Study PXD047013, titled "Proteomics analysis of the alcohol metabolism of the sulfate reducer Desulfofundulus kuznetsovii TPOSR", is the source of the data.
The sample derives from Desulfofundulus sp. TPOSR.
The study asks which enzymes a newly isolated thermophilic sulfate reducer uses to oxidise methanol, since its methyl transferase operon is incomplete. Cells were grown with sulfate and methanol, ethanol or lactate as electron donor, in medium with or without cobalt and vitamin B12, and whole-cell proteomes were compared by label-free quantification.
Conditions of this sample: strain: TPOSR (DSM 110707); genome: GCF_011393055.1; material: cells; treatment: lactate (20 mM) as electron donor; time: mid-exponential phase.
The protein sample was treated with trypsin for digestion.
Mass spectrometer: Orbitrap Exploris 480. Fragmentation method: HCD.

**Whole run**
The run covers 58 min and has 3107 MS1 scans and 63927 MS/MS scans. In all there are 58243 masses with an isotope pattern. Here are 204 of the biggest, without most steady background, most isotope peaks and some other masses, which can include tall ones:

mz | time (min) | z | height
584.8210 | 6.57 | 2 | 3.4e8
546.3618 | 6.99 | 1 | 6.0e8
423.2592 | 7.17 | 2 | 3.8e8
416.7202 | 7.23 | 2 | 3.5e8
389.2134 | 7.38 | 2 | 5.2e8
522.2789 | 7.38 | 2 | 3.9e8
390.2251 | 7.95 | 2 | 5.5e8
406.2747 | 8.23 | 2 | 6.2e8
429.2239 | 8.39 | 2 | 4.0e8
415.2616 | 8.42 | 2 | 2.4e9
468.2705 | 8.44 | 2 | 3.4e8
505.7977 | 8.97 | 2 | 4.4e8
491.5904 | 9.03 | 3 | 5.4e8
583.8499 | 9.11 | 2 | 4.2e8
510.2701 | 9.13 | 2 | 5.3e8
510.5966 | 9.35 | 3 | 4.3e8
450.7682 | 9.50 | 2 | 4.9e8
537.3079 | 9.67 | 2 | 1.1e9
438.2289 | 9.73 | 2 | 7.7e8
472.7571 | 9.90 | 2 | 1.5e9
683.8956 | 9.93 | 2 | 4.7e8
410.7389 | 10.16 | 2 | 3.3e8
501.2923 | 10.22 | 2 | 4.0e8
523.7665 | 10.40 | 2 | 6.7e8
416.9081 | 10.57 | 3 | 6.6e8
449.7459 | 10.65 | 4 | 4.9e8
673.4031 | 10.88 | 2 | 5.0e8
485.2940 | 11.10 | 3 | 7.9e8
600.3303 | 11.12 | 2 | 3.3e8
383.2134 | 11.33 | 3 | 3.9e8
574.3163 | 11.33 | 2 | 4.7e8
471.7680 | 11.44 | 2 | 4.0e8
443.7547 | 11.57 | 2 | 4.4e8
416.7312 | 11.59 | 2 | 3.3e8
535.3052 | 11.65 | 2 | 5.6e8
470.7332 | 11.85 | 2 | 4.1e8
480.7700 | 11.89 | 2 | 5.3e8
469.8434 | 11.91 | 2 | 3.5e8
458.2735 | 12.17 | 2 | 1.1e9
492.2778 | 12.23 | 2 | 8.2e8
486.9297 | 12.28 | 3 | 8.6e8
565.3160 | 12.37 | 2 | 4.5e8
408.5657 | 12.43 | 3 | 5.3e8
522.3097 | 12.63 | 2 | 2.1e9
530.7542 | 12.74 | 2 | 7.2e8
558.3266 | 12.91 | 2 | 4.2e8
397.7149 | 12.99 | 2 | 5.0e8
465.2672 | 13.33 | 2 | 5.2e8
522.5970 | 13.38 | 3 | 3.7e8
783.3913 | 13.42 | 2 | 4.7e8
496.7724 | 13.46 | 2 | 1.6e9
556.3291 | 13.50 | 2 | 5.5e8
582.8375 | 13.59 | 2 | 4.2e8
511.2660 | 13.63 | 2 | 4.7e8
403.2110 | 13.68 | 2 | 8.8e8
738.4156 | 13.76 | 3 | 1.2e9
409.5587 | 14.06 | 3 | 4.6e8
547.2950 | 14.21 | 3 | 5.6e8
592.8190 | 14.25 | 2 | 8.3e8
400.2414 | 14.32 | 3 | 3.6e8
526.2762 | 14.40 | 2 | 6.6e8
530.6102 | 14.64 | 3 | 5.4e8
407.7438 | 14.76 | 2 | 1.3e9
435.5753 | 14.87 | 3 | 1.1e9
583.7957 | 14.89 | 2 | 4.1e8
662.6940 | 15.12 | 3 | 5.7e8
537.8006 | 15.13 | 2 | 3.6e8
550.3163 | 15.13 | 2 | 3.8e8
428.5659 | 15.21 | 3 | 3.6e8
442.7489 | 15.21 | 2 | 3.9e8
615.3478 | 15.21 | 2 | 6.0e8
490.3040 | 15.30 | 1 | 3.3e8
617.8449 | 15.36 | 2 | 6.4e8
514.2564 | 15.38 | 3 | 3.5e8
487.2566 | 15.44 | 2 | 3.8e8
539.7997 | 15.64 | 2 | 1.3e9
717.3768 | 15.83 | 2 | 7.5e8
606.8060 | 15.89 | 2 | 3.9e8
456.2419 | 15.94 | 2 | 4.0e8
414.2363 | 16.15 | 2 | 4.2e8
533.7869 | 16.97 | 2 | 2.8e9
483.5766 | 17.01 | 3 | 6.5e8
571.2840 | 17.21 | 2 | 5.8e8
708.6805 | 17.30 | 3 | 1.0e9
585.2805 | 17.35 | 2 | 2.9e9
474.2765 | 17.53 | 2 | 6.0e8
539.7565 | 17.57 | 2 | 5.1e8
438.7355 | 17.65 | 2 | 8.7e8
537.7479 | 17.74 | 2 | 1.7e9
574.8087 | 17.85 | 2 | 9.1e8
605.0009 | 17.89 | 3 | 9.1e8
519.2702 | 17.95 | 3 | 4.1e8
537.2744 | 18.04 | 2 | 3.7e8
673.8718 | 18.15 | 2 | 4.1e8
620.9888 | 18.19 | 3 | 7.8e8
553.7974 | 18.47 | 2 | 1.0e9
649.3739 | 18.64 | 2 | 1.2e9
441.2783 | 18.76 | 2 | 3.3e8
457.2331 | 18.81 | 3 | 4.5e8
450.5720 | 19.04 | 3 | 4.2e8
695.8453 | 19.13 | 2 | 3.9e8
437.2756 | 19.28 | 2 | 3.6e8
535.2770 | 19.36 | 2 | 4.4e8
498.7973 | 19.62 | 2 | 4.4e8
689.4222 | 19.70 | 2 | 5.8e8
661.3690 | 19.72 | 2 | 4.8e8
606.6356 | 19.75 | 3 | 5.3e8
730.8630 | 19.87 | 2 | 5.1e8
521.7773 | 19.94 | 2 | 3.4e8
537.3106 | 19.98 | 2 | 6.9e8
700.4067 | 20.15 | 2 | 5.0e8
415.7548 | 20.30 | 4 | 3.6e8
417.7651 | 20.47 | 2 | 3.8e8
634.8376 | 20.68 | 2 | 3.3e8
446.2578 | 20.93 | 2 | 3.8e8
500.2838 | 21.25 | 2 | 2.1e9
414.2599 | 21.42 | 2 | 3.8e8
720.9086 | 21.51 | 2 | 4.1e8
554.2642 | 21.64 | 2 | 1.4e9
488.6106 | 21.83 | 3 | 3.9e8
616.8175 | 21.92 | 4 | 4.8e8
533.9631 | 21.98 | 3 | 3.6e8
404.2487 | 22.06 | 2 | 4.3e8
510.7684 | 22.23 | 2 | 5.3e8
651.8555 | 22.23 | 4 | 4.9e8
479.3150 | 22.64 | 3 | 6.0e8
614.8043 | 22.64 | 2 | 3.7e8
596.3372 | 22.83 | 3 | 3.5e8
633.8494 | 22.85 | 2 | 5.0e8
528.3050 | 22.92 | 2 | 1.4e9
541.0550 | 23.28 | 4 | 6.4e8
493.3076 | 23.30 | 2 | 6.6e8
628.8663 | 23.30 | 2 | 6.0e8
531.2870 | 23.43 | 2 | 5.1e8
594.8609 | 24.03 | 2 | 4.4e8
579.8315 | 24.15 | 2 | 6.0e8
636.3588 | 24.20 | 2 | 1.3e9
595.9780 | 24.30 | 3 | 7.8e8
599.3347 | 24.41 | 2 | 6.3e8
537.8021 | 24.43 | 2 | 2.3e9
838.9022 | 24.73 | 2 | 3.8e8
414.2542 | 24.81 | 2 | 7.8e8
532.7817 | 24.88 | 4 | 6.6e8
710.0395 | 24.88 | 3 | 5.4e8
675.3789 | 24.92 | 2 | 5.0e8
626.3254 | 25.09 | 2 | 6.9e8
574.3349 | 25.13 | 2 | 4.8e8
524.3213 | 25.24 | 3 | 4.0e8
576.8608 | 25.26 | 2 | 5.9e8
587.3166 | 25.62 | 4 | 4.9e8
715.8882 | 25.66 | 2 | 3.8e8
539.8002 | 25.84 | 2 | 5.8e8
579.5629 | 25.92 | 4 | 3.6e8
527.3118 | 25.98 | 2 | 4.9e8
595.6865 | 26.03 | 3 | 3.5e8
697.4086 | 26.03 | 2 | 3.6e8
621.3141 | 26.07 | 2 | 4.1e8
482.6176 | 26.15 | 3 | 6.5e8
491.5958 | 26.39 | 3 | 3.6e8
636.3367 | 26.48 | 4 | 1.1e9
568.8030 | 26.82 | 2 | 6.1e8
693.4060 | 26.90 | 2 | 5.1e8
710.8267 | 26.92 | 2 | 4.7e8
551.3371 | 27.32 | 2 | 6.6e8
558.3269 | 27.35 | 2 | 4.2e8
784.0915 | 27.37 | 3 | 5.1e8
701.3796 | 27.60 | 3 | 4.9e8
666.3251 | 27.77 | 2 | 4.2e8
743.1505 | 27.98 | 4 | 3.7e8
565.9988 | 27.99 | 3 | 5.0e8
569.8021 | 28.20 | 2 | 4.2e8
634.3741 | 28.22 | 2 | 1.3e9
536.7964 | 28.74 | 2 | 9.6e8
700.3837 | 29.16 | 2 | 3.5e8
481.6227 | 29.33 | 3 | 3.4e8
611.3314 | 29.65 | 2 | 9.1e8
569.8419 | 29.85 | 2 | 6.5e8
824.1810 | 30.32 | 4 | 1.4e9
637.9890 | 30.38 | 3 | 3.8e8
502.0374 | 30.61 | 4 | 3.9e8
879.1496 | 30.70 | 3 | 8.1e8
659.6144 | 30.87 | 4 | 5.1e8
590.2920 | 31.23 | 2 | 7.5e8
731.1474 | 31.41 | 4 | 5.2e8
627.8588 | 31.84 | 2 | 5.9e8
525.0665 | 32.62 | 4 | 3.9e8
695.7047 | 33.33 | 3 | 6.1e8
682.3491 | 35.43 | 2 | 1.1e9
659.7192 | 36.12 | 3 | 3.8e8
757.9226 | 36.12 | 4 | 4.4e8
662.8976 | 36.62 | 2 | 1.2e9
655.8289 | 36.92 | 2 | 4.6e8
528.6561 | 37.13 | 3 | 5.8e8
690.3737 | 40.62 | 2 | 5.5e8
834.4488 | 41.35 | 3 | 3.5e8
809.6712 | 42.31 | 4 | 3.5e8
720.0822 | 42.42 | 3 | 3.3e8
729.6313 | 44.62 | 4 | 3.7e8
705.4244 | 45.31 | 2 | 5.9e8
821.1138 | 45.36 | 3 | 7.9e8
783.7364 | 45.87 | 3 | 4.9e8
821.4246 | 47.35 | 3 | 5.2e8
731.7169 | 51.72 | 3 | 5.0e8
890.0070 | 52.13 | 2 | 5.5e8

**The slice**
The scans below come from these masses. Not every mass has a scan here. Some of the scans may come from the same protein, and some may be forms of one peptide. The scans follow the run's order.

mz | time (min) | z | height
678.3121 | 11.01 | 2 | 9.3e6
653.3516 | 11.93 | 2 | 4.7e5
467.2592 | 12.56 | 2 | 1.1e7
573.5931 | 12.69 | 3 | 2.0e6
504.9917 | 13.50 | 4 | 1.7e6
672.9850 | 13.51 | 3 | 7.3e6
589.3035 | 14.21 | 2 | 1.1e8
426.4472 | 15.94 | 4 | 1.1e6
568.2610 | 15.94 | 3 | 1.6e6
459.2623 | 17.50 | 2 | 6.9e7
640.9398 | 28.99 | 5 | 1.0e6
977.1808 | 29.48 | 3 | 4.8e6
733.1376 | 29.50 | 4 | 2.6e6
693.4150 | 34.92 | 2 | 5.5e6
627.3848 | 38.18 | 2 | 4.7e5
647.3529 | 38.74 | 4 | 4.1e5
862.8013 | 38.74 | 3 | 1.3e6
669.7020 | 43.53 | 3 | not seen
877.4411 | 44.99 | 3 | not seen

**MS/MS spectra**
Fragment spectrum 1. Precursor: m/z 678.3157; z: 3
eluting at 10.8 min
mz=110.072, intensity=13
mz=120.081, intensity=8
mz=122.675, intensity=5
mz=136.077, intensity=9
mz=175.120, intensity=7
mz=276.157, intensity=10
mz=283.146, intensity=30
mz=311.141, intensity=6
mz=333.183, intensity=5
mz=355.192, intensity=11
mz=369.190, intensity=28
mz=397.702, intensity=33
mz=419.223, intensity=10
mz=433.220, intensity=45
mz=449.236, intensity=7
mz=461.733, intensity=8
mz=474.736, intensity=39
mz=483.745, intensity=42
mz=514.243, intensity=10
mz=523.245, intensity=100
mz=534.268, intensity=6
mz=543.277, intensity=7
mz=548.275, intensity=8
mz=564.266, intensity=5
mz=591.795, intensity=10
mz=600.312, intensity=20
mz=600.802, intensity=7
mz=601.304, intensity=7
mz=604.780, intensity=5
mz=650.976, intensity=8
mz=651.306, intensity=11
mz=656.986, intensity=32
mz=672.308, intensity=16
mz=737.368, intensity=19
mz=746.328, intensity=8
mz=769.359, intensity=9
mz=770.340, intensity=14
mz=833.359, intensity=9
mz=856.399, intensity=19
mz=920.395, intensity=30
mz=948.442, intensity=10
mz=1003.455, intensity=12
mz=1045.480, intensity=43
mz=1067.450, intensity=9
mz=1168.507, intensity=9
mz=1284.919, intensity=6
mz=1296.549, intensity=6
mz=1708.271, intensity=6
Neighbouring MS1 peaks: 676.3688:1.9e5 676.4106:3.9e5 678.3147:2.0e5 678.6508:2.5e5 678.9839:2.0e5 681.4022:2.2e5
Call: TGRDGIHGATFSSGEM(ox)THR
Posterior probability: 0.99
Source protein: Phosphoribosylformylglycinamidine synthase subunit PurL (purL, A0A1M6J4M5, Desulfofundulus thermosubterraneus)
Peak labels:
110.072 → imm. H
120.081 → imm. F
175.120 → y1+
369.190 → b7++
397.702 → b8++
433.220 → b9++
474.736 → b10-H2O++
483.745 → b10++
548.275 → b11-H2O++
591.795 → b12-H2O++
600.312 → b6+
600.802 → b12++
601.304 → b12++ 13C
656.986 → prec-CH4SO+++
672.308 → prec-H2O+++
737.368 → b7+
746.328 → y6+
769.359 → y7-CH4SO+
833.359 → y7+
856.399 → y8-CH4SO+
920.395 → y8+
1067.450 → y9+
1168.507 → y10+

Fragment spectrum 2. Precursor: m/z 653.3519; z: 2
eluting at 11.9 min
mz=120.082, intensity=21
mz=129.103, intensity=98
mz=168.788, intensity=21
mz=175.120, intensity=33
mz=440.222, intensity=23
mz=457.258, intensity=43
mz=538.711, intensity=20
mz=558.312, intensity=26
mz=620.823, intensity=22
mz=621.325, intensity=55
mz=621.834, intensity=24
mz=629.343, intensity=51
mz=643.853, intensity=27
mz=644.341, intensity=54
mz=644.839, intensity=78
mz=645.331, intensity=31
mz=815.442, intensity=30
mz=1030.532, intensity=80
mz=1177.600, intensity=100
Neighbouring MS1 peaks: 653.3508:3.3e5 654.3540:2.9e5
Call: KFGGTSVATPQGR
Posterior probability: 0.99
Source protein: Aspartokinase (SAMN02745219_00325, A0A1M6B6H7, Desulfofundulus thermosubterraneus)
Peak labels:
120.082 → imm. F
175.120 → y1+
440.222 → y4-NH3+
457.258 → y4+
558.312 → y5+
629.343 → y6+
644.341 → prec-H2O++
644.839 → prec-NH3++
815.442 → y8+
1030.532 → y11+
1177.600 → y12+

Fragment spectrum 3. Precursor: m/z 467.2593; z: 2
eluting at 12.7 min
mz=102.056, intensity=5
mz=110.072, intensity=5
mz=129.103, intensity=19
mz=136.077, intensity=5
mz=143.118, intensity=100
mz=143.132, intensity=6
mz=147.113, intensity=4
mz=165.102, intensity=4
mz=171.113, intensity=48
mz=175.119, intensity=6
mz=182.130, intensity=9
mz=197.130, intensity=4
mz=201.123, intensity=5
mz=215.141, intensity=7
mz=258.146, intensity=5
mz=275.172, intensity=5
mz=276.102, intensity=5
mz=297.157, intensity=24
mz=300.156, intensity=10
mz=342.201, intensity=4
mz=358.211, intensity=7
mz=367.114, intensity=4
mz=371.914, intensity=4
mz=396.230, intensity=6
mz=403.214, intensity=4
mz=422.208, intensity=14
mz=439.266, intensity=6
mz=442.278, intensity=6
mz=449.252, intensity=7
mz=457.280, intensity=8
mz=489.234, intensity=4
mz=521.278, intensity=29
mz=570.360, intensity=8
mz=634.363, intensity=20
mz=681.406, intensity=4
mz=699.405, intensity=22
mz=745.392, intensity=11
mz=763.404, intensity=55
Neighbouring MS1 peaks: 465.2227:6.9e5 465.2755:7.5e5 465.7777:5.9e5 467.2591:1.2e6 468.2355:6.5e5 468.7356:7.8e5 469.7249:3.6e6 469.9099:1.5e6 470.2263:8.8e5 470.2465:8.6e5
Call: AVEIVM(ox)QK
Posterior probability: 0.99
Source protein: Aspartokinase (SAMN02745219_00325, A0A1M6B6H7, Desulfofundulus thermosubterraneus)
Peak labels:
102.056 → imm. E
129.103 → y1-H2O+
143.118 → a2+
147.113 → y1+
171.113 → b2+
258.146 → y2-NH3+
275.172 → y2+
276.102 → internal M(ox)Q
300.156 → b3+
342.201 → internal VEI
358.211 → y3-CH4SO+
422.208 → y3+
457.280 → y4-CH4SO+
521.278 → y4+
570.360 → y5-CH4SO+
634.363 → y5+
699.405 → y6-CH4SO+
745.392 → y6-H2O+
763.404 → y6+

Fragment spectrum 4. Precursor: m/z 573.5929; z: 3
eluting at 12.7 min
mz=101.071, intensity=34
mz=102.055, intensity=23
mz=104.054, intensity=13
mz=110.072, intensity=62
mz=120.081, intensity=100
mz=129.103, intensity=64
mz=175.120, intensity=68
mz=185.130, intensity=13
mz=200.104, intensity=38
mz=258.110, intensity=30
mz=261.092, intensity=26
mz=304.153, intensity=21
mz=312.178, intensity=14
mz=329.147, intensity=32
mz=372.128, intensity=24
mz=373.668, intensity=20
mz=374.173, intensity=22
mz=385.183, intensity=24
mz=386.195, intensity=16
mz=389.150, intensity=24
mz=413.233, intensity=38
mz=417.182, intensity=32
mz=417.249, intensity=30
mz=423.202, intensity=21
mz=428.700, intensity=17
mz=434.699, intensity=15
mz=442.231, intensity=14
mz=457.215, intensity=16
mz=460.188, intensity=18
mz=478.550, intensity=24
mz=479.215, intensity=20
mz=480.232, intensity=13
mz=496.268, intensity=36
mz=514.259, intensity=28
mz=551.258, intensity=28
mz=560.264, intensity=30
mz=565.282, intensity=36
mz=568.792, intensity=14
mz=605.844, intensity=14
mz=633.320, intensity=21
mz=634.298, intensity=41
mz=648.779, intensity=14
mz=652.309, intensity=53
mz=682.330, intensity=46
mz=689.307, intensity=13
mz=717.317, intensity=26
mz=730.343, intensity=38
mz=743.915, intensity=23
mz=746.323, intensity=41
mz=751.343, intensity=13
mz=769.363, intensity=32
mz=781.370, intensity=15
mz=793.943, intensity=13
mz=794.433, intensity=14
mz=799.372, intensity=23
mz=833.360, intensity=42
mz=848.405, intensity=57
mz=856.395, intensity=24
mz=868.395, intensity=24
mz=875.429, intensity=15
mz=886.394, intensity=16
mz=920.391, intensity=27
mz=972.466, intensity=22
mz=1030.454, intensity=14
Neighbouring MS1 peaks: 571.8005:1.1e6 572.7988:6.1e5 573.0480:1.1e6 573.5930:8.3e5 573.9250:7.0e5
Relative to scan 1, the neutral mass is about 314.17 Da lighter. Recurring here: scan 1's y1+, y6+, y7+ and y8+. Moved by the same mass: scan 1's b7+ to 423.202 (b4+ here).
Call: DGIHGATFSSGEM(ox)THR
Posterior probability: 0.99
Source protein: Phosphoribosylformylglycinamidine synthase subunit PurL (purL, A0A1M6J4M5, Desulfofundulus thermosubterraneus)
Peak labels:
102.055 → imm. E
104.054 → imm. M
110.072 → imm. H
120.081 → imm. F
175.120 → y1+
312.178 → y2+
373.668 → y6++
385.183 → y7-CH4SO++
413.233 → y3+
417.182 → y7++
423.202 → b4+
434.699 → b9-H2O++
478.550 → y13+++
496.268 → y4-CH4SO+
551.258 → b6+
560.264 → y4+
634.298 → b7-H2O+
648.779 → y12++
652.309 → b7+
682.330 → y6-CH4SO+
689.307 → y5+
717.317 → y13++
746.323 → y6+
769.363 → y7-CH4SO+
781.370 → b8-H2O+
799.372 → b8+
833.360 → y7+
856.395 → y8-CH4SO+
868.395 → b9-H2O+
886.394 → b9+
920.391 → y8+
1030.454 → b11+

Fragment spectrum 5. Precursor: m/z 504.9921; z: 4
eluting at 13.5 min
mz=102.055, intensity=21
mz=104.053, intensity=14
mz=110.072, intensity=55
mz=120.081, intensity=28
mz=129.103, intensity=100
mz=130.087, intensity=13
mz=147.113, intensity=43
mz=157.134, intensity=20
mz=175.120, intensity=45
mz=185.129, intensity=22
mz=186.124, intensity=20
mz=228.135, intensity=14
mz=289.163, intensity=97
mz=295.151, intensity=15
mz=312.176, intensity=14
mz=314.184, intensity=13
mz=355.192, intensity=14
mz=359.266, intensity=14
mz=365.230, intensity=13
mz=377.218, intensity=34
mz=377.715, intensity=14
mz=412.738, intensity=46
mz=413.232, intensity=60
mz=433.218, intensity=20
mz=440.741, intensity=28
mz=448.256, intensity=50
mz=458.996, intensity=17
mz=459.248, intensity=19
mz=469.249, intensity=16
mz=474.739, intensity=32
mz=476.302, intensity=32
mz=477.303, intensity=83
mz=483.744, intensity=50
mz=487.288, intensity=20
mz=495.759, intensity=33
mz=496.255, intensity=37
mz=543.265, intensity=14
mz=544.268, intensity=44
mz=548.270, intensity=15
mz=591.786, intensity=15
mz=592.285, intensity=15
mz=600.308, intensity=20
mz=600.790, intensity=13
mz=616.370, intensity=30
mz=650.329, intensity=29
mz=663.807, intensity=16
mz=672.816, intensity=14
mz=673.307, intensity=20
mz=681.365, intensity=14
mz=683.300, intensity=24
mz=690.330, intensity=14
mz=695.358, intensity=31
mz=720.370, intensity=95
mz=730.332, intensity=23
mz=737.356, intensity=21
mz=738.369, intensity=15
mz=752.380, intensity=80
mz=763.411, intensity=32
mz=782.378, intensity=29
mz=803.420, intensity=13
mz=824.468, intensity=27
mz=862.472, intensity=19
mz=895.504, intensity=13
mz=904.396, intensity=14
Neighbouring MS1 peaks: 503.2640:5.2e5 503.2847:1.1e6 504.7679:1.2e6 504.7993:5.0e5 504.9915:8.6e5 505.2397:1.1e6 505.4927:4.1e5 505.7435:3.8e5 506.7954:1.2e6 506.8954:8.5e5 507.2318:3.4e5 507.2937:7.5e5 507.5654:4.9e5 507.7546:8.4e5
Against scan 1, this peptide measures about 15.99 Da lighter. Recurring here: scan 1's b6+, b7+, b9++, b10++, b12++ and y1+. Shifted by that mass: that scan's y6+ to 730.332, y8+ to 904.396.
Call: TGRDGIHGATFSSGEMTHR
Posterior probability: 0.99
Source protein: Phosphoribosylformylglycinamidine synthase subunit PurL (purL, A0A1M6J4M5, Desulfofundulus thermosubterraneus)
Peak labels:
102.055 → imm. E
104.053 → imm. M
110.072 → imm. H
120.081 → imm. F
175.120 → y1+
295.151 → y2-NH3+
312.176 → y2+
413.232 → y3+
433.218 → b9++
474.739 → b10-H2O++
483.744 → b10++
544.268 → y4+
548.270 → b11-H2O++
591.786 → b12-H2O++
592.285 → b12-NH3++
600.308 → b6+
600.790 → b12++
663.807 → b14-H2O++
672.816 → b14++
673.307 → y5+
730.332 → y6+
737.356 → b7+
904.396 → y8+
Probably mixed in: IAAHAADLVK, charge 2, m/z 504.80; its peaks: y1+ 147.113, b2+ 185.129, y3+ 359.266, y6+ 616.370, b7+ 650.329, b8+ 763.411, y8+ 824.468, y9+ 895.504

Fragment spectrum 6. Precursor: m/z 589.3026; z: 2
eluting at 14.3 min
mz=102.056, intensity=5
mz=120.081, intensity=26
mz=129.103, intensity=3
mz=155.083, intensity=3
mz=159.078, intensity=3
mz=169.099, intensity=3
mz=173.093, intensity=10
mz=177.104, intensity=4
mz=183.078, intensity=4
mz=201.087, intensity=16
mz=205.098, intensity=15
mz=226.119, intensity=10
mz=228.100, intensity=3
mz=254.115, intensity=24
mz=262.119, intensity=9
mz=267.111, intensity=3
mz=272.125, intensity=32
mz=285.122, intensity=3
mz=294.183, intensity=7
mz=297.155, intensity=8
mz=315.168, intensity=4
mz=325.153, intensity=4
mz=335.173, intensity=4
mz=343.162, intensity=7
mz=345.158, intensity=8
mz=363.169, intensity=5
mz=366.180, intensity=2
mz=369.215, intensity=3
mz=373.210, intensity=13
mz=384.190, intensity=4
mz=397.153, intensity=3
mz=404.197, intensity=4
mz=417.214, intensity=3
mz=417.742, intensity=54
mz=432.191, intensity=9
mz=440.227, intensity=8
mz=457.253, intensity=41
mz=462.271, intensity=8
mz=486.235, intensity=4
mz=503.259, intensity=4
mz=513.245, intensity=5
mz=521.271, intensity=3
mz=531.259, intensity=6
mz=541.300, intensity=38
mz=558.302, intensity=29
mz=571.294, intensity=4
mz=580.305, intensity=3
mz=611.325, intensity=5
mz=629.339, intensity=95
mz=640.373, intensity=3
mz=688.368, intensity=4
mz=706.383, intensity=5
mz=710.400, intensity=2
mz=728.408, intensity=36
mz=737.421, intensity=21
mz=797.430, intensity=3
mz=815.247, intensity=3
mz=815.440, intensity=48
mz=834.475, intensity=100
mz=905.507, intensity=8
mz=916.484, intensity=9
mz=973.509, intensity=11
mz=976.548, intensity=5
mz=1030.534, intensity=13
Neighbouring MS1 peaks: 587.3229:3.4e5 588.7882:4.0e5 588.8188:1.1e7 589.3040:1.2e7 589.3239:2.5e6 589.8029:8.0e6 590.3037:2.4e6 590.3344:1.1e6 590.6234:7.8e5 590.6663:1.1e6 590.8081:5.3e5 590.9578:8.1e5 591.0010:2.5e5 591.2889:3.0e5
Against scan 2, the neutral mass is about 128.10 Da lighter. Recurring here: scan 2's y4+, y5+, y6+, y8+ and y11+.
Call: FGGTSVATPQGR
Posterior probability: 0.99
Source protein: Aspartokinase (SAMN02745219_00325, A0A1M6B6H7, Desulfofundulus thermosubterraneus)
Peak labels:
120.081 → imm. F
155.083 → internal AT-H2O
159.078 → internal GT
173.093 → internal AT
177.104 → a2+
205.098 → b2+
226.119 → internal PQ
262.119 → b3+
335.173 → a4+
345.158 → b4-H2O+
363.169 → b4+
369.215 → internal VATP
384.190 → internal TPQG
432.191 → b5-H2O+
440.227 → y4-NH3+
457.253 → y4+
531.259 → b6-H2O+
558.302 → y5+
580.305 → prec-H2O++
611.325 → y6-H2O+
629.339 → y6+
710.400 → y7-H2O+
728.408 → y7+
797.430 → y8-H2O+
815.440 → y8+
916.484 → y9+
973.509 → y10+
1030.534 → y11+

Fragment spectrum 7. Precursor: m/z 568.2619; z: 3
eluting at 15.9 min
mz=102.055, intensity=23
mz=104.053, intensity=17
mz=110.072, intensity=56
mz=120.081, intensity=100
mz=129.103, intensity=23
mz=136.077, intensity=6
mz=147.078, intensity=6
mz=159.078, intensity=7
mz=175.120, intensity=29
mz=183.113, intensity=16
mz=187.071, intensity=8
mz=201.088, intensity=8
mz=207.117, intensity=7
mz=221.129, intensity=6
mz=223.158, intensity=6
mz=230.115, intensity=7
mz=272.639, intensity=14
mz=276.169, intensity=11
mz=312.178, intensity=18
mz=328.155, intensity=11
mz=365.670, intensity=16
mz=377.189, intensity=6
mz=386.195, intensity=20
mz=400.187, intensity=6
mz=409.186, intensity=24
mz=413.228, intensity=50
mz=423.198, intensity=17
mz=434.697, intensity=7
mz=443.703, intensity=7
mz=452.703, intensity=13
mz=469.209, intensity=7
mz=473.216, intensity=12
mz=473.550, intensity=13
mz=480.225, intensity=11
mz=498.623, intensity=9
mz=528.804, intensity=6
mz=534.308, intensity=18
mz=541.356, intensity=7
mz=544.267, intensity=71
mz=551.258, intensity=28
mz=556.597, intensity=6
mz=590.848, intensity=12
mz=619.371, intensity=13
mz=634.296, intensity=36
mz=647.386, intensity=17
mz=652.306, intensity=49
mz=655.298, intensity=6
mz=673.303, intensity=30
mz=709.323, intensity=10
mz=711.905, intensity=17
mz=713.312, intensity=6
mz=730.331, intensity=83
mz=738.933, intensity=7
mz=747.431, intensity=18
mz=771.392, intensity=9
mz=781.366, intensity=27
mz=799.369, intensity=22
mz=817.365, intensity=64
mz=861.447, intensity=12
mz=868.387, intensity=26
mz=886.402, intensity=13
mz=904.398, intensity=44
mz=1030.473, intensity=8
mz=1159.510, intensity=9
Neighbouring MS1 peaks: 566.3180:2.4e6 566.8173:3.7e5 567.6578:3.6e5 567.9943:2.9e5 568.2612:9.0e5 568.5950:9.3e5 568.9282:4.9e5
Compared with scan 4, this peptide measures about 15.99 Da lighter. Shared peaks include that scan's b6+, b7+, b8+, b9+, b11+, y1+, y2+ and y3+. Shifted by that mass, divided by the ion's charge: scan 4's y4+ to 544.267, y5+ to 673.303, y6+ to 730.331, y6++ to 365.670, y7+ to 817.365.
Call: DGIHGATFSSGEMTHR
Posterior probability: 0.99
Source protein: Phosphoribosylformylglycinamidine synthase subunit PurL (purL, A0A1M6J4M5, Desulfofundulus thermosubterraneus)
Peak labels:
102.055 → imm. E
104.053 → imm. M
110.072 → imm. H
120.081 → imm. F
159.078 → internal GE-CO
175.120 → y1+
187.071 → internal GE
207.117 → y3++
230.115 → internal GAT
272.639 → y4++
312.178 → y2+
328.155 → y5-H2O++
365.670 → y6++
400.187 → b8++
409.186 → y7++
413.228 → y3+
423.198 → b4+
434.697 → b9-H2O++
443.703 → b9++
452.703 → y8++
473.216 → y13+++
473.550 → y13+++ 13C
480.225 → b5+
544.267 → y4+
551.258 → b6+
634.296 → b7-H2O+
652.306 → b7+
655.298 → y5-H2O+
673.303 → y5+
709.323 → y13++
713.312 → y6-NH3+
730.331 → y6+
781.366 → b8-H2O+
799.369 → b8+
817.365 → y7+
868.387 → b9-H2O+
886.402 → b9+
904.398 → y8+
1030.473 → b11+
1159.510 → b12+

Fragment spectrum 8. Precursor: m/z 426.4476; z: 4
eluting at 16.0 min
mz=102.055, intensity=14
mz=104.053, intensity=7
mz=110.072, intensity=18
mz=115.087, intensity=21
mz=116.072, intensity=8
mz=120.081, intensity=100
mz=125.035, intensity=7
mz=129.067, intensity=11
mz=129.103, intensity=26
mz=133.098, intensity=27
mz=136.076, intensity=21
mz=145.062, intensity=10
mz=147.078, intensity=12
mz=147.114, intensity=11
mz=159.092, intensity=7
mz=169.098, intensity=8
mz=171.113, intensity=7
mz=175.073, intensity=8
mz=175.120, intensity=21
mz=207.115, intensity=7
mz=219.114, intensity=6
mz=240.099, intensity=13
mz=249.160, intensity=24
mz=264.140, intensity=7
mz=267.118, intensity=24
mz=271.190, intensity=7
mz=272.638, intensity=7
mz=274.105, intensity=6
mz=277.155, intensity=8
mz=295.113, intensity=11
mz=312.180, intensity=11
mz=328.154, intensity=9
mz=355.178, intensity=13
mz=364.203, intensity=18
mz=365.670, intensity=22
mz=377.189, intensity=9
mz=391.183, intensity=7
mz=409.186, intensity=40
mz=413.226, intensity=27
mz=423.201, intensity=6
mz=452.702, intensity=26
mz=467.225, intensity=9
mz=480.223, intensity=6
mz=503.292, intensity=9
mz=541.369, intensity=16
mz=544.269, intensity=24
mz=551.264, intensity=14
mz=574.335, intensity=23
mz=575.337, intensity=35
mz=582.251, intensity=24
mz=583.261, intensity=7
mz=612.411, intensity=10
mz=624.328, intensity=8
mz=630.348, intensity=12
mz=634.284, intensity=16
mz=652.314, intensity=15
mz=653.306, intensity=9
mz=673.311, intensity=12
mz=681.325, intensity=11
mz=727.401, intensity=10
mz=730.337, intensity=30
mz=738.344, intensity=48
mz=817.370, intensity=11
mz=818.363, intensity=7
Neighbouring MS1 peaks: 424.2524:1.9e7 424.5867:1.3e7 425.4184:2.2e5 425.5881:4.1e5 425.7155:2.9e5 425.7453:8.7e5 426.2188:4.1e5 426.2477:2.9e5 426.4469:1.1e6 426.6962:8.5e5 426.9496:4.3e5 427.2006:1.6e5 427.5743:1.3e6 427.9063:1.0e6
Same neutral mass as scan 7, at another charge and at about the same time. The peaks in common include that scan's y4+, y4++, y5+, y6+, y6++, y7+, y7++ and y8++.
Call: DGIHGATFSSGEMTHR
Posterior probability: 0.99
Source protein: Phosphoribosylformylglycinamidine synthase subunit PurL (purL, A0A1M6J4M5, Desulfofundulus thermosubterraneus)
Peak labels:
102.055 → imm. E
104.053 → imm. M
110.072 → imm. H
120.081 → imm. F
129.067 → internal GA
145.062 → a2+
147.078 → internal SS-CO
171.113 → internal GI
175.073 → internal SS
175.120 → y1+
207.115 → y3++
272.638 → y4++
274.105 → internal SGE
312.180 → y2+
328.154 → y5-H2O++
365.670 → y6++
391.183 → b8-H2O++
409.186 → y7++
413.226 → y3+
423.201 → b4+
452.702 → y8++
480.223 → b5+
544.269 → y4+
551.264 → b6+
652.314 → b7+
673.311 → y5+
730.337 → y6+
817.370 → y7+

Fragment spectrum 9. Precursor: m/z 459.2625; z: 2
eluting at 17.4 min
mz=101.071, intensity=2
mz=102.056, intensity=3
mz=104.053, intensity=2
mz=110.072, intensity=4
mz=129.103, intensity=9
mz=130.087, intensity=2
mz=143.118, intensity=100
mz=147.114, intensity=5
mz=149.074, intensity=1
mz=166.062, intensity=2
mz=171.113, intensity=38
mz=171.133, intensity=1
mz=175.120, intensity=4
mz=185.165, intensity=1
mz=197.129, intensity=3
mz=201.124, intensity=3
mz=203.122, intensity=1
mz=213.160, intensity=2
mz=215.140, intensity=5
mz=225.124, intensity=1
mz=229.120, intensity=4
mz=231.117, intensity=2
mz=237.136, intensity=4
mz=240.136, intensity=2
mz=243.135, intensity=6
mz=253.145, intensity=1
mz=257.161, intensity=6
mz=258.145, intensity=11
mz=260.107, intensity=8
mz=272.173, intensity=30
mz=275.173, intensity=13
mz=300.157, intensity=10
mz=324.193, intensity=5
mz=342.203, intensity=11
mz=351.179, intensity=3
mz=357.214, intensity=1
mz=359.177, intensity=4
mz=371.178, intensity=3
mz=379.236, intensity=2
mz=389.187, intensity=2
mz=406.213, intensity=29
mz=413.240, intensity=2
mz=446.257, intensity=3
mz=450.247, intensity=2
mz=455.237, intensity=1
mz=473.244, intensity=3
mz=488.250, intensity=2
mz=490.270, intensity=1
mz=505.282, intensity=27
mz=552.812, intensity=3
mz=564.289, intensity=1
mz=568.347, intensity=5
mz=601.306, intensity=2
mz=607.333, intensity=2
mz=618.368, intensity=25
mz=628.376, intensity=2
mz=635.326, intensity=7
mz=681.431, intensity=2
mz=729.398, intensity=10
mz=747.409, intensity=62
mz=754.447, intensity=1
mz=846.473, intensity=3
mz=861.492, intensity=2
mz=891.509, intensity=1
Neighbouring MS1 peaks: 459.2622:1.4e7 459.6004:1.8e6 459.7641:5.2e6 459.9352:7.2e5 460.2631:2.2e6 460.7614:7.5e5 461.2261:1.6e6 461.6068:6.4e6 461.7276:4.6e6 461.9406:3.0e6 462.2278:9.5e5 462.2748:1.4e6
Against scan 3, this peptide measures about 15.99 Da lighter. Recurring here: that scan's b2+, b3+, y1+ and y2+. Moved by the same mass: that scan's y3+ to 406.213, y4+ to 505.282, y5+ to 618.368, y6+ to 747.409.
Call: AVEIVMQK
Posterior probability: 0.99
Source protein: Aspartokinase (SAMN02745219_00325, A0A1M6B6H7, Desulfofundulus thermosubterraneus)
Peak labels:
101.071 → imm. Q
102.056 → imm. E
104.053 → imm. M
129.103 → y1-H2O+
130.087 → y1-NH3+
143.118 → a2+
147.114 → y1+
171.113 → b2+
185.165 → internal IV-CO
201.124 → internal VE-CO
203.122 → internal VM-CO
213.160 → internal IV
215.140 → internal EI-CO
225.124 → internal EI-H2O
229.120 → internal VE
231.117 → internal VM
243.135 → internal EI
253.145 → y4++
257.161 → y2-H2O+
258.145 → y2-NH3+
260.107 → internal MQ
275.173 → y2+
300.157 → b3+
324.193 → internal VEI-H2O
342.203 → internal VEI
359.177 → internal VMQ
389.187 → y3-NH3+
406.213 → y3+
413.240 → b4+
473.244 → internal EIVM
505.282 → y4+
618.368 → y5+
729.398 → y6-H2O+
747.409 → y6+
846.473 → y7+

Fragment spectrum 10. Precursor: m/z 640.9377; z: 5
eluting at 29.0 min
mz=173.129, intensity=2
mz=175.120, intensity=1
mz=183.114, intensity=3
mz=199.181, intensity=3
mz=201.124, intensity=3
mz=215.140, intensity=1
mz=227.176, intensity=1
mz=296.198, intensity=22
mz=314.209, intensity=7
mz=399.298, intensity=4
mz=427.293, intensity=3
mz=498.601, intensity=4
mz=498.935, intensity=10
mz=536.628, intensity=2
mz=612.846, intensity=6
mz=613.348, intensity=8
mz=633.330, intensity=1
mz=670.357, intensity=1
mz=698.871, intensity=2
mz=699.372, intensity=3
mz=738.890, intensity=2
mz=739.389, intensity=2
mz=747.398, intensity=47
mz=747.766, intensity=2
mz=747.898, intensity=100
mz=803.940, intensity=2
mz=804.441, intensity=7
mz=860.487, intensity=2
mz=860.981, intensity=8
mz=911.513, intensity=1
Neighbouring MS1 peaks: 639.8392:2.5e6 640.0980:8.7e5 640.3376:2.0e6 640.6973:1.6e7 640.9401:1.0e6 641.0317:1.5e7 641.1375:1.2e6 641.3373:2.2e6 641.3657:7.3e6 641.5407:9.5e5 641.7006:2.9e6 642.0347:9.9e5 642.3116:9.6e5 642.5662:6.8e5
Call: VKSTFSDAPGTLVTSSGEVYKGTIDITRDR
Posterior probability: 0.60
Source protein: Aspartokinase (SAMN02745219_00325, A0A1M6B6H7, Desulfofundulus thermosubterraneus), if the peptide is right
Peak labels:
175.120 → y1+
633.330 → y17+++

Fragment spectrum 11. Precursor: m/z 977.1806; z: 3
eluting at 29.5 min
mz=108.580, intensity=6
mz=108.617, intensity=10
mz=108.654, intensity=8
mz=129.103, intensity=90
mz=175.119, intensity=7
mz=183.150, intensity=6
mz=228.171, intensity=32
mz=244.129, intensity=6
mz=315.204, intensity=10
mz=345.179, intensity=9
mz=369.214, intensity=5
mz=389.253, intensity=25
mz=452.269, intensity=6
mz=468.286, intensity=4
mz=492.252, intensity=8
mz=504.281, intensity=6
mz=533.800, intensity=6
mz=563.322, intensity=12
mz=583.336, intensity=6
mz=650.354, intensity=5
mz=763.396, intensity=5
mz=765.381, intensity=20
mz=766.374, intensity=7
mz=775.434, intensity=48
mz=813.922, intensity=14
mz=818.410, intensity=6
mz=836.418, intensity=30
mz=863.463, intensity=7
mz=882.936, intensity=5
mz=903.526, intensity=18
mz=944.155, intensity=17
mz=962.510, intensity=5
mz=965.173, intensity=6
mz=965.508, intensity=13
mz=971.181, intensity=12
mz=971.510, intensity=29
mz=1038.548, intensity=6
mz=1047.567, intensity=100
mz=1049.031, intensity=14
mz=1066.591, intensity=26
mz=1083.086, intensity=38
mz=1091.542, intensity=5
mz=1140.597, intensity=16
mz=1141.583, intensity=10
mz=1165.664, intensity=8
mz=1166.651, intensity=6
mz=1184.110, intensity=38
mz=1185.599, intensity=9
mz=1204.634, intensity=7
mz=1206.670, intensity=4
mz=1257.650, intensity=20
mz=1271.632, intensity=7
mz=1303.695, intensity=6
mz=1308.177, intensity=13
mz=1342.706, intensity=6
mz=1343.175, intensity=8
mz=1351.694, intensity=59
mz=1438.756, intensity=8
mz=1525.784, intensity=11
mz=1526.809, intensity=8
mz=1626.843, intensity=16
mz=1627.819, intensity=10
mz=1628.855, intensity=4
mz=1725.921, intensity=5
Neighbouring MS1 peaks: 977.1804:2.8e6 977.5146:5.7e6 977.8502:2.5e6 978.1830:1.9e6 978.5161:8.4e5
Call: VKSTFSDAPGTLVTSSGEVYKGTIDITR
Posterior probability: 0.99
Source protein: Aspartokinase (SAMN02745219_00325, A0A1M6B6H7, Desulfofundulus thermosubterraneus)
Peak labels:
175.119 → y1+
228.171 → b2+
244.129 → y4-NH3++
315.204 → b3+
369.214 → internal PGTL
389.253 → y3+
452.269 → y8++
468.286 → internal PGTLV
504.281 → y4+
533.800 → y9++
563.322 → b5+
583.336 → y10++
650.354 → b6+
763.396 → y14++
765.381 → b7+
775.434 → y7+
813.922 → y15++
818.410 → b17++
836.418 → b8+
863.463 → y16++
882.936 → b18++
903.526 → y8+
944.155 → y27+++
971.181 → prec-H2O+++
971.510 → prec-NH3+++
1038.548 → y20-H2O++
1047.567 → y20++
1066.591 → y9+
1083.086 → y21++
1091.542 → b11+
1140.597 → y22++
1165.664 → y10+
1184.110 → y23++
1204.634 → b12+
1257.650 → y24++
1303.695 → b13+
1308.177 → y25++
1343.175 → y26-NH3++
1351.694 → y26++
1438.756 → y13+
1525.784 → y14+
1626.843 → y15+
1725.921 → y16+

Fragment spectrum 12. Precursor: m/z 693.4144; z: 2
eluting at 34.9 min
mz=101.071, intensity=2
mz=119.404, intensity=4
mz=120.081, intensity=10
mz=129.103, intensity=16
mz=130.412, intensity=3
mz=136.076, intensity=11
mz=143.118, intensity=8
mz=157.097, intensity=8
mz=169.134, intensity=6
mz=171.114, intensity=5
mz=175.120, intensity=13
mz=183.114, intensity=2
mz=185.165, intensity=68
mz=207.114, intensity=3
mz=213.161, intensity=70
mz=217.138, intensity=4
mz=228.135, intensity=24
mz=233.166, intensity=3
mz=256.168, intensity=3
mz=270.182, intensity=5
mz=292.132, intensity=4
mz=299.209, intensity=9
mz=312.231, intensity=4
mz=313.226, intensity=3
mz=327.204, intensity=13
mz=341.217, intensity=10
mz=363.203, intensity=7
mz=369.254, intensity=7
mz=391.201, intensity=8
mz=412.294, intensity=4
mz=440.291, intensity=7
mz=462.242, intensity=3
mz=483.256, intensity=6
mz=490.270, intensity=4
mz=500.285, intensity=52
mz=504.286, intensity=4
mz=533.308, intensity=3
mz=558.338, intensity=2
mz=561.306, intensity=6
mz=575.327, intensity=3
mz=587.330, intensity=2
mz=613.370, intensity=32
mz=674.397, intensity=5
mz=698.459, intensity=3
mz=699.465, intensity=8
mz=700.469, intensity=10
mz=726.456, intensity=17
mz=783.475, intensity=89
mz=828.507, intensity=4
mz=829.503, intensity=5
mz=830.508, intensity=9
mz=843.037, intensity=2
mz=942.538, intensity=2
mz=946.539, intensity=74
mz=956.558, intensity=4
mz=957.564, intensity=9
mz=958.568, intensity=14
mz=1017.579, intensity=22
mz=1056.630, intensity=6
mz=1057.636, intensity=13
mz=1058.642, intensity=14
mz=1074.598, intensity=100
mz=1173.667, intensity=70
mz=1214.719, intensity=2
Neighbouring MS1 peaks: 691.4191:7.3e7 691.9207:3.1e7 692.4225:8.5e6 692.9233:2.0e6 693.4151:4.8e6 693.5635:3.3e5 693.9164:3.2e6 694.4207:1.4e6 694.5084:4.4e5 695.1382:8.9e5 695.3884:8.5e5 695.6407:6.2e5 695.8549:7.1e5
Call: VIVGAYGLLPVER
Posterior probability: 0.50
Other contenders: VIVGAYGILPVER, 0.50
Source protein: Phosphoribosylformylglycinamidine synthase subunit PurL (purL, A0A1M6J4M5, Desulfofundulus thermosubterraneus)
Peak labels under the best match:
129.103 → internal VG-CO
136.076 → imm. Y
143.118 → internal GL-CO
157.097 → internal VG
171.114 → internal GL
175.120 → y1+
185.165 → a2+
213.161 → b2+
228.135 → internal VGA
270.182 → internal IVG
292.132 → internal GAY
312.231 → b3+
341.217 → internal IVGA
369.254 → b4+
391.201 → internal VGAY
412.294 → a5+
440.291 → b5+
483.256 → y4-NH3+
500.285 → y4+
613.370 → y5+
726.456 → y6+
783.475 → y7+
946.539 → y8+
1017.579 → y9+
1074.598 → y10+
1173.667 → y11+

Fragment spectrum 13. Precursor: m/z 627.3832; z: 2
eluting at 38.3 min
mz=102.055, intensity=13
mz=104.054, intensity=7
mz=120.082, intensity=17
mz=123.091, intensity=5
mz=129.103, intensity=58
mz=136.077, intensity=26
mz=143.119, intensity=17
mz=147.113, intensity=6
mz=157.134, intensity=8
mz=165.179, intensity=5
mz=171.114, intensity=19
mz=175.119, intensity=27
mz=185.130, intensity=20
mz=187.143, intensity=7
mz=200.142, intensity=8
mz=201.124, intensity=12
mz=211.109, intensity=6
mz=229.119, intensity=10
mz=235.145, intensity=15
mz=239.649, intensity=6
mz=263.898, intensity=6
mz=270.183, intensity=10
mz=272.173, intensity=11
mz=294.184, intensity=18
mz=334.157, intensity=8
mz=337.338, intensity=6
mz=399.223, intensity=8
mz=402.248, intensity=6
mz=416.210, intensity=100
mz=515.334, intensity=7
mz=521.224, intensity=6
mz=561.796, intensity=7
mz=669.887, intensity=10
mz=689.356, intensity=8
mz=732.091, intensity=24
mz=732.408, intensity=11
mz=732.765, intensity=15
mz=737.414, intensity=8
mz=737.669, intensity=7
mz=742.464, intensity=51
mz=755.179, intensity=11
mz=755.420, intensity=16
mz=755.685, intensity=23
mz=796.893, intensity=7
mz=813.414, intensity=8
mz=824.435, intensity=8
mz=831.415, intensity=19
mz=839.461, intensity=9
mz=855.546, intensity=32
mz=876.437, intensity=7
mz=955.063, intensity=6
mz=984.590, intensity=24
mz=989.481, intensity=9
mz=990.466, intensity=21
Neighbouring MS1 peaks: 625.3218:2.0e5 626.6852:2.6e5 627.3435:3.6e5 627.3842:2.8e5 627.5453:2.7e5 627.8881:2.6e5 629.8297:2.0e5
Call: GLVEINLINIR
Posterior probability: 0.99
Source protein: tRNA (guanine-N(1)-)-methyltransferase (trmD, A0A6N7IQ99, Desulfofundulus thermobenzoicus)
Peak labels:
102.055 → imm. E
143.119 → a2+
171.114 → b2+
175.119 → y1+
270.183 → b3+
399.223 → b4+
402.248 → y3+
515.334 → y4+
742.464 → y6+
855.546 → y7+
984.590 → y8+

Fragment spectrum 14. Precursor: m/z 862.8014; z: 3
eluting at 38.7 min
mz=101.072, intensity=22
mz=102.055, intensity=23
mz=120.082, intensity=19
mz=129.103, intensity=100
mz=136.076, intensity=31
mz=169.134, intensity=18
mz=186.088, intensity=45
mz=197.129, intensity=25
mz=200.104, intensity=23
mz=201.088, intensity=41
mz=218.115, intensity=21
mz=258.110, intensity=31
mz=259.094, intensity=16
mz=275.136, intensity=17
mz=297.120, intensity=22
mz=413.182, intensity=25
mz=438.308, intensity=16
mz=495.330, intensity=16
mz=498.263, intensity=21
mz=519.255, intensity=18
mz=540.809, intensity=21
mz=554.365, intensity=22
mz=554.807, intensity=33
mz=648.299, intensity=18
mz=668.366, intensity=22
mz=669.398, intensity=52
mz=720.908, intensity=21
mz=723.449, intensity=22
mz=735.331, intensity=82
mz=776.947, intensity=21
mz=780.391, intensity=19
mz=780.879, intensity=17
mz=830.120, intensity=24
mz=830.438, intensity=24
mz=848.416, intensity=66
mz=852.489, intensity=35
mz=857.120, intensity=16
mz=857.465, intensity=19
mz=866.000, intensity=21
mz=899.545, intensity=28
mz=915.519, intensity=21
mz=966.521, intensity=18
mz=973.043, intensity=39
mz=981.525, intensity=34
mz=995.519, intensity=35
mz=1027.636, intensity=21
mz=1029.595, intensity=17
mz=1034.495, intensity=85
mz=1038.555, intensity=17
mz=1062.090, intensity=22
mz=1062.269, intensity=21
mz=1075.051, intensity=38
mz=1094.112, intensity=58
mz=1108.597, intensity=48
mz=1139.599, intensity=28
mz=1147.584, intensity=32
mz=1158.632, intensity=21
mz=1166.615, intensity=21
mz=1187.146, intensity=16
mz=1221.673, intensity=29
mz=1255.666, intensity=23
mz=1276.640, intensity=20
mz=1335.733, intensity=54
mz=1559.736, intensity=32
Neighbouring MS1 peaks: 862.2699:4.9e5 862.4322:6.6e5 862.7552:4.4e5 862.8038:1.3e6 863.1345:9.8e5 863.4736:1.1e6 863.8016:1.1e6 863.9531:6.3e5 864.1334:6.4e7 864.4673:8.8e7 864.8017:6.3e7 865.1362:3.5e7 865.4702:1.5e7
Call: VPLKYQGLKPWEIWLSESQER
Posterior probability: 0.99
Source protein: Phosphoribosylformylglycinamidine synthase subunit PurL (purL, A0A1M6J4M5, Desulfofundulus thermosubterraneus)
Peak labels:
101.072 → imm. Q
102.055 → imm. E
136.076 → imm. Y
169.134 → a2+
197.129 → b2+
413.182 → internal PWE
438.308 → b4+
519.255 → y4+
648.299 → y5+
735.331 → y6+
776.947 → b13++
780.391 → y12++
848.416 → y7+
857.120 → prec-NH3+++
899.545 → b8+
1027.636 → b9+
1034.495 → y8+
1075.051 → y17++
1147.584 → y9+
1276.640 → y10+
1559.736 → y12+

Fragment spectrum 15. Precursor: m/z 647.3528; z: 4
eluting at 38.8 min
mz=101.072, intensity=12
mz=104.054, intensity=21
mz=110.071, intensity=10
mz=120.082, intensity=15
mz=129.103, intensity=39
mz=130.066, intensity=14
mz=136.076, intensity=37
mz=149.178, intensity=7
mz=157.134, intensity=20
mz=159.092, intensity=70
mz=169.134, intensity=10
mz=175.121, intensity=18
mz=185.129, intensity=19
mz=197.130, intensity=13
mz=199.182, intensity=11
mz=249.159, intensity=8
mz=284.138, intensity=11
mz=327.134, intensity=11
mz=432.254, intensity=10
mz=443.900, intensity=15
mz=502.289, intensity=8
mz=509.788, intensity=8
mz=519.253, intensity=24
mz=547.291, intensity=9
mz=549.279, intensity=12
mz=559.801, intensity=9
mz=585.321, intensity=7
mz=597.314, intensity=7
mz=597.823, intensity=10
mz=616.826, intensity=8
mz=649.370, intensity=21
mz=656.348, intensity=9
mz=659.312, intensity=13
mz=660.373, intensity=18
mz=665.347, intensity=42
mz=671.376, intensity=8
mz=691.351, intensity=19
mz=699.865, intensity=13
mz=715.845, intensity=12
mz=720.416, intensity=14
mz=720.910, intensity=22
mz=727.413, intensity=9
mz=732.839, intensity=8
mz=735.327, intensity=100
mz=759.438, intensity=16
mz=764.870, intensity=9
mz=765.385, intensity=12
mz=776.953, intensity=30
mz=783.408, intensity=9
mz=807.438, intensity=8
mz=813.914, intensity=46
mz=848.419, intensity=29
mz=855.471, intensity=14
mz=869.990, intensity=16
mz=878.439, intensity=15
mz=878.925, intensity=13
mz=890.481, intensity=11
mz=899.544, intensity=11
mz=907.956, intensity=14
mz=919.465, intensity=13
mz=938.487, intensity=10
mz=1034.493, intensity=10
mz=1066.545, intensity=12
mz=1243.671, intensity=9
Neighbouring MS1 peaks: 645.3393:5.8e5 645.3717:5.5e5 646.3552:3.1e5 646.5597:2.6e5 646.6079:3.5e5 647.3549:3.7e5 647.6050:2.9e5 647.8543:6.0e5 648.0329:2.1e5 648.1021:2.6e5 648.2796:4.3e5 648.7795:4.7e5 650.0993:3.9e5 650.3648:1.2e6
The same neutral mass as scan 14, at another charge and at about the same time. Recurring here: scan 14's b2+, b8+, b13++, y4+, y6+, y7+ and y8+.
Call: VPLKYQGLKPWEIWLSESQER
Posterior probability: 0.90
Source protein: Phosphoribosylformylglycinamidine synthase subunit PurL (purL, A0A1M6J4M5, Desulfofundulus thermosubterraneus)
Peak labels:
101.072 → imm. Q
136.076 → imm. Y
159.092 → imm. W
169.134 → a2+
175.121 → y1+
197.130 → b2+
519.253 → y4+
720.416 → b12++
735.327 → y6+
776.953 → b13++
848.419 → y7+
869.990 → b14++
899.544 → b8+
1034.493 → y8+
1066.545 → y17-NH3++

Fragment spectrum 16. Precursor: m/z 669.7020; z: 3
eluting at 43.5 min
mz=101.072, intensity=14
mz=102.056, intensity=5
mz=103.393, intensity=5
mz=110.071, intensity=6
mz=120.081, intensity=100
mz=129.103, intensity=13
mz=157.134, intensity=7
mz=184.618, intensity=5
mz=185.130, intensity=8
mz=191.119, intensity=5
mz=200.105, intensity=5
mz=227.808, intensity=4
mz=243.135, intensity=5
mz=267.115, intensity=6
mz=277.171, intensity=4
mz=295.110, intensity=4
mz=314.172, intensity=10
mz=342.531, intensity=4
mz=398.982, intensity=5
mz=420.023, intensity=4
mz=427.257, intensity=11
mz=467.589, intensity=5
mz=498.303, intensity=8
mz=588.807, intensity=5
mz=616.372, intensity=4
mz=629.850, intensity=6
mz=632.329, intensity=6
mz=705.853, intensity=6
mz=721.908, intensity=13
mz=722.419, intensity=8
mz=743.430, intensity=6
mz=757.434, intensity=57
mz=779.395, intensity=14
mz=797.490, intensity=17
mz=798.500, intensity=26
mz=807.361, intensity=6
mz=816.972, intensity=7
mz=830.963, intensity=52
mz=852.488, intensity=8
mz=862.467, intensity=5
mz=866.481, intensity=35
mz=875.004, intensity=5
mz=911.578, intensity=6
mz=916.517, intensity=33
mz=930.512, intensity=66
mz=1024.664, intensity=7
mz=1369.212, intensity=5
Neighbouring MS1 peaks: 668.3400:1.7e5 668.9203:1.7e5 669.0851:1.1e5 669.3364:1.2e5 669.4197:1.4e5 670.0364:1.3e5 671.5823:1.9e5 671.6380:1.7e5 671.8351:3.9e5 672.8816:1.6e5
Call: no peptide assigned

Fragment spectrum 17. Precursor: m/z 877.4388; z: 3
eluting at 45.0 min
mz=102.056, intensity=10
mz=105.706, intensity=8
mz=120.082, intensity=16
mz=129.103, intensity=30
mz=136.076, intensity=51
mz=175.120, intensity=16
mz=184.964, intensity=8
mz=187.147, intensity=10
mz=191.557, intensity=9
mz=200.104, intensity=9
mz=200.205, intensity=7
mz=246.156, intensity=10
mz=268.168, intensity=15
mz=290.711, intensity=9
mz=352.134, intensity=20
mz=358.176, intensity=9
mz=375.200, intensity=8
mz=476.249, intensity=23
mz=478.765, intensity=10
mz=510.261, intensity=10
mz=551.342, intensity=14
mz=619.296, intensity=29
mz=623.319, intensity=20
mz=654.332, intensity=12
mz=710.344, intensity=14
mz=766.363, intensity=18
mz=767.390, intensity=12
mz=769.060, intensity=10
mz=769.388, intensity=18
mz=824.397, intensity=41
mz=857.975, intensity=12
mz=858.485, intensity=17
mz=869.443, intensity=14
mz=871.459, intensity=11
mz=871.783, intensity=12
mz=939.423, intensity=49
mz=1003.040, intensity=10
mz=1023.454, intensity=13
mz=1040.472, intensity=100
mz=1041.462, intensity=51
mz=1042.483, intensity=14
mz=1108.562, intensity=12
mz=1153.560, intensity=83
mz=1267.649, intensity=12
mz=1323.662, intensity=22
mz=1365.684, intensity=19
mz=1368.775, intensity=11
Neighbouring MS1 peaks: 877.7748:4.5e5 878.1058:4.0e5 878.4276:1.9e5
Call: MGYPAVFLTGAQAGIITDNSFSE(me)AR
Posterior probability: 0.75
Source protein: Aspartokinase (SAMN02745219_00325, A0A1M6B6H7, Desulfofundulus thermosubterraneus), if the peptide is right
Peak labels:
120.082 → imm. F
136.076 → imm. Y
175.120 → y1+
200.104 → internal AQ
246.156 → y2+
268.168 → internal PAV
352.134 → b3+
358.176 → internal TGAQ
476.249 → y4+
619.296 → b6+
623.319 → y5+
710.344 → y6+
766.363 → b7+
824.397 → y7+
939.423 → y8+
1023.454 → y9-NH3+
1040.472 → y9+
1108.562 → b11+
1153.560 → y10+
1323.662 → y12+

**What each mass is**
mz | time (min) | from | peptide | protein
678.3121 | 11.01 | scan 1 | TGRDGIHGATFSSGEM(ox)THR | purL
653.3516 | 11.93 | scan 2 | KFGGTSVATPQGR | Aspartokinase (A0A1M6B6H7)
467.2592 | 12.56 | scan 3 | AVEIVM(ox)QK | Aspartokinase (A0A1M6B6H7)
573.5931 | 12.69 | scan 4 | DGIHGATFSSGEM(ox)THR | purL
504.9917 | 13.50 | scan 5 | TGRDGIHGATFSSGEMTHR | purL
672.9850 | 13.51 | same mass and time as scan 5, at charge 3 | TGRDGIHGATFSSGEMTHR | purL
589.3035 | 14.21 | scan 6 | FGGTSVATPQGR | Aspartokinase (A0A1M6B6H7)
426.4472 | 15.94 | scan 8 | DGIHGATFSSGEMTHR | purL
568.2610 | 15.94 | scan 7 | DGIHGATFSSGEMTHR | purL
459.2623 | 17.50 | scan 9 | AVEIVMQK | Aspartokinase (A0A1M6B6H7)
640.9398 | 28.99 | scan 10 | VKSTFSDAPGTLVTSSGEVYKGTIDITRDR (uncertain) | Aspartokinase (A0A1M6B6H7), if the peptide is right
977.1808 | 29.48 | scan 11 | VKSTFSDAPGTLVTSSGEVYKGTIDITR | Aspartokinase (A0A1M6B6H7)
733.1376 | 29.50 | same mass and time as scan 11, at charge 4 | VKSTFSDAPGTLVTSSGEVYKGTIDITR | Aspartokinase (A0A1M6B6H7)
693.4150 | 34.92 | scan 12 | VIVGAYGLLPVER (I or L uncertain) | purL
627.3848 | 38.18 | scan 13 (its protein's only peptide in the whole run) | GLVEINLINIR | trmD (rests on one peptide)
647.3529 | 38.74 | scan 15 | VPLKYQGLKPWEIWLSESQER | purL
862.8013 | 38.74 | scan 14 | VPLKYQGLKPWEIWLSESQER | purL
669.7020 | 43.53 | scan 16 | unknown | -
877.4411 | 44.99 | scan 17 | MGYPAVFLTGAQAGIITDNSFSE(me)AR (uncertain) | Aspartokinase (A0A1M6B6H7), if the peptide is right

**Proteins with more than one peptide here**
- Scans 1, 4, 5, 7, 8, 12, 14 and 15: 4 peptides of Phosphoribosylformylglycinamidine synthase subunit PurL (purL, A0A1M6J4M5, Desulfofundulus thermosubterraneus). These scans cover residues 382-394, 413-431 and 495-515 of its 957 residues.
- Scans 2, 3, 6, 9 and 11: 4 peptides of Aspartokinase (SAMN02745219_00325, A0A1M6B6H7, Desulfofundulus thermosubterraneus). These scans cover residues 7-19, 220-227 and 233-260 of its 409 residues. Scans 10 and 17 may belong here too.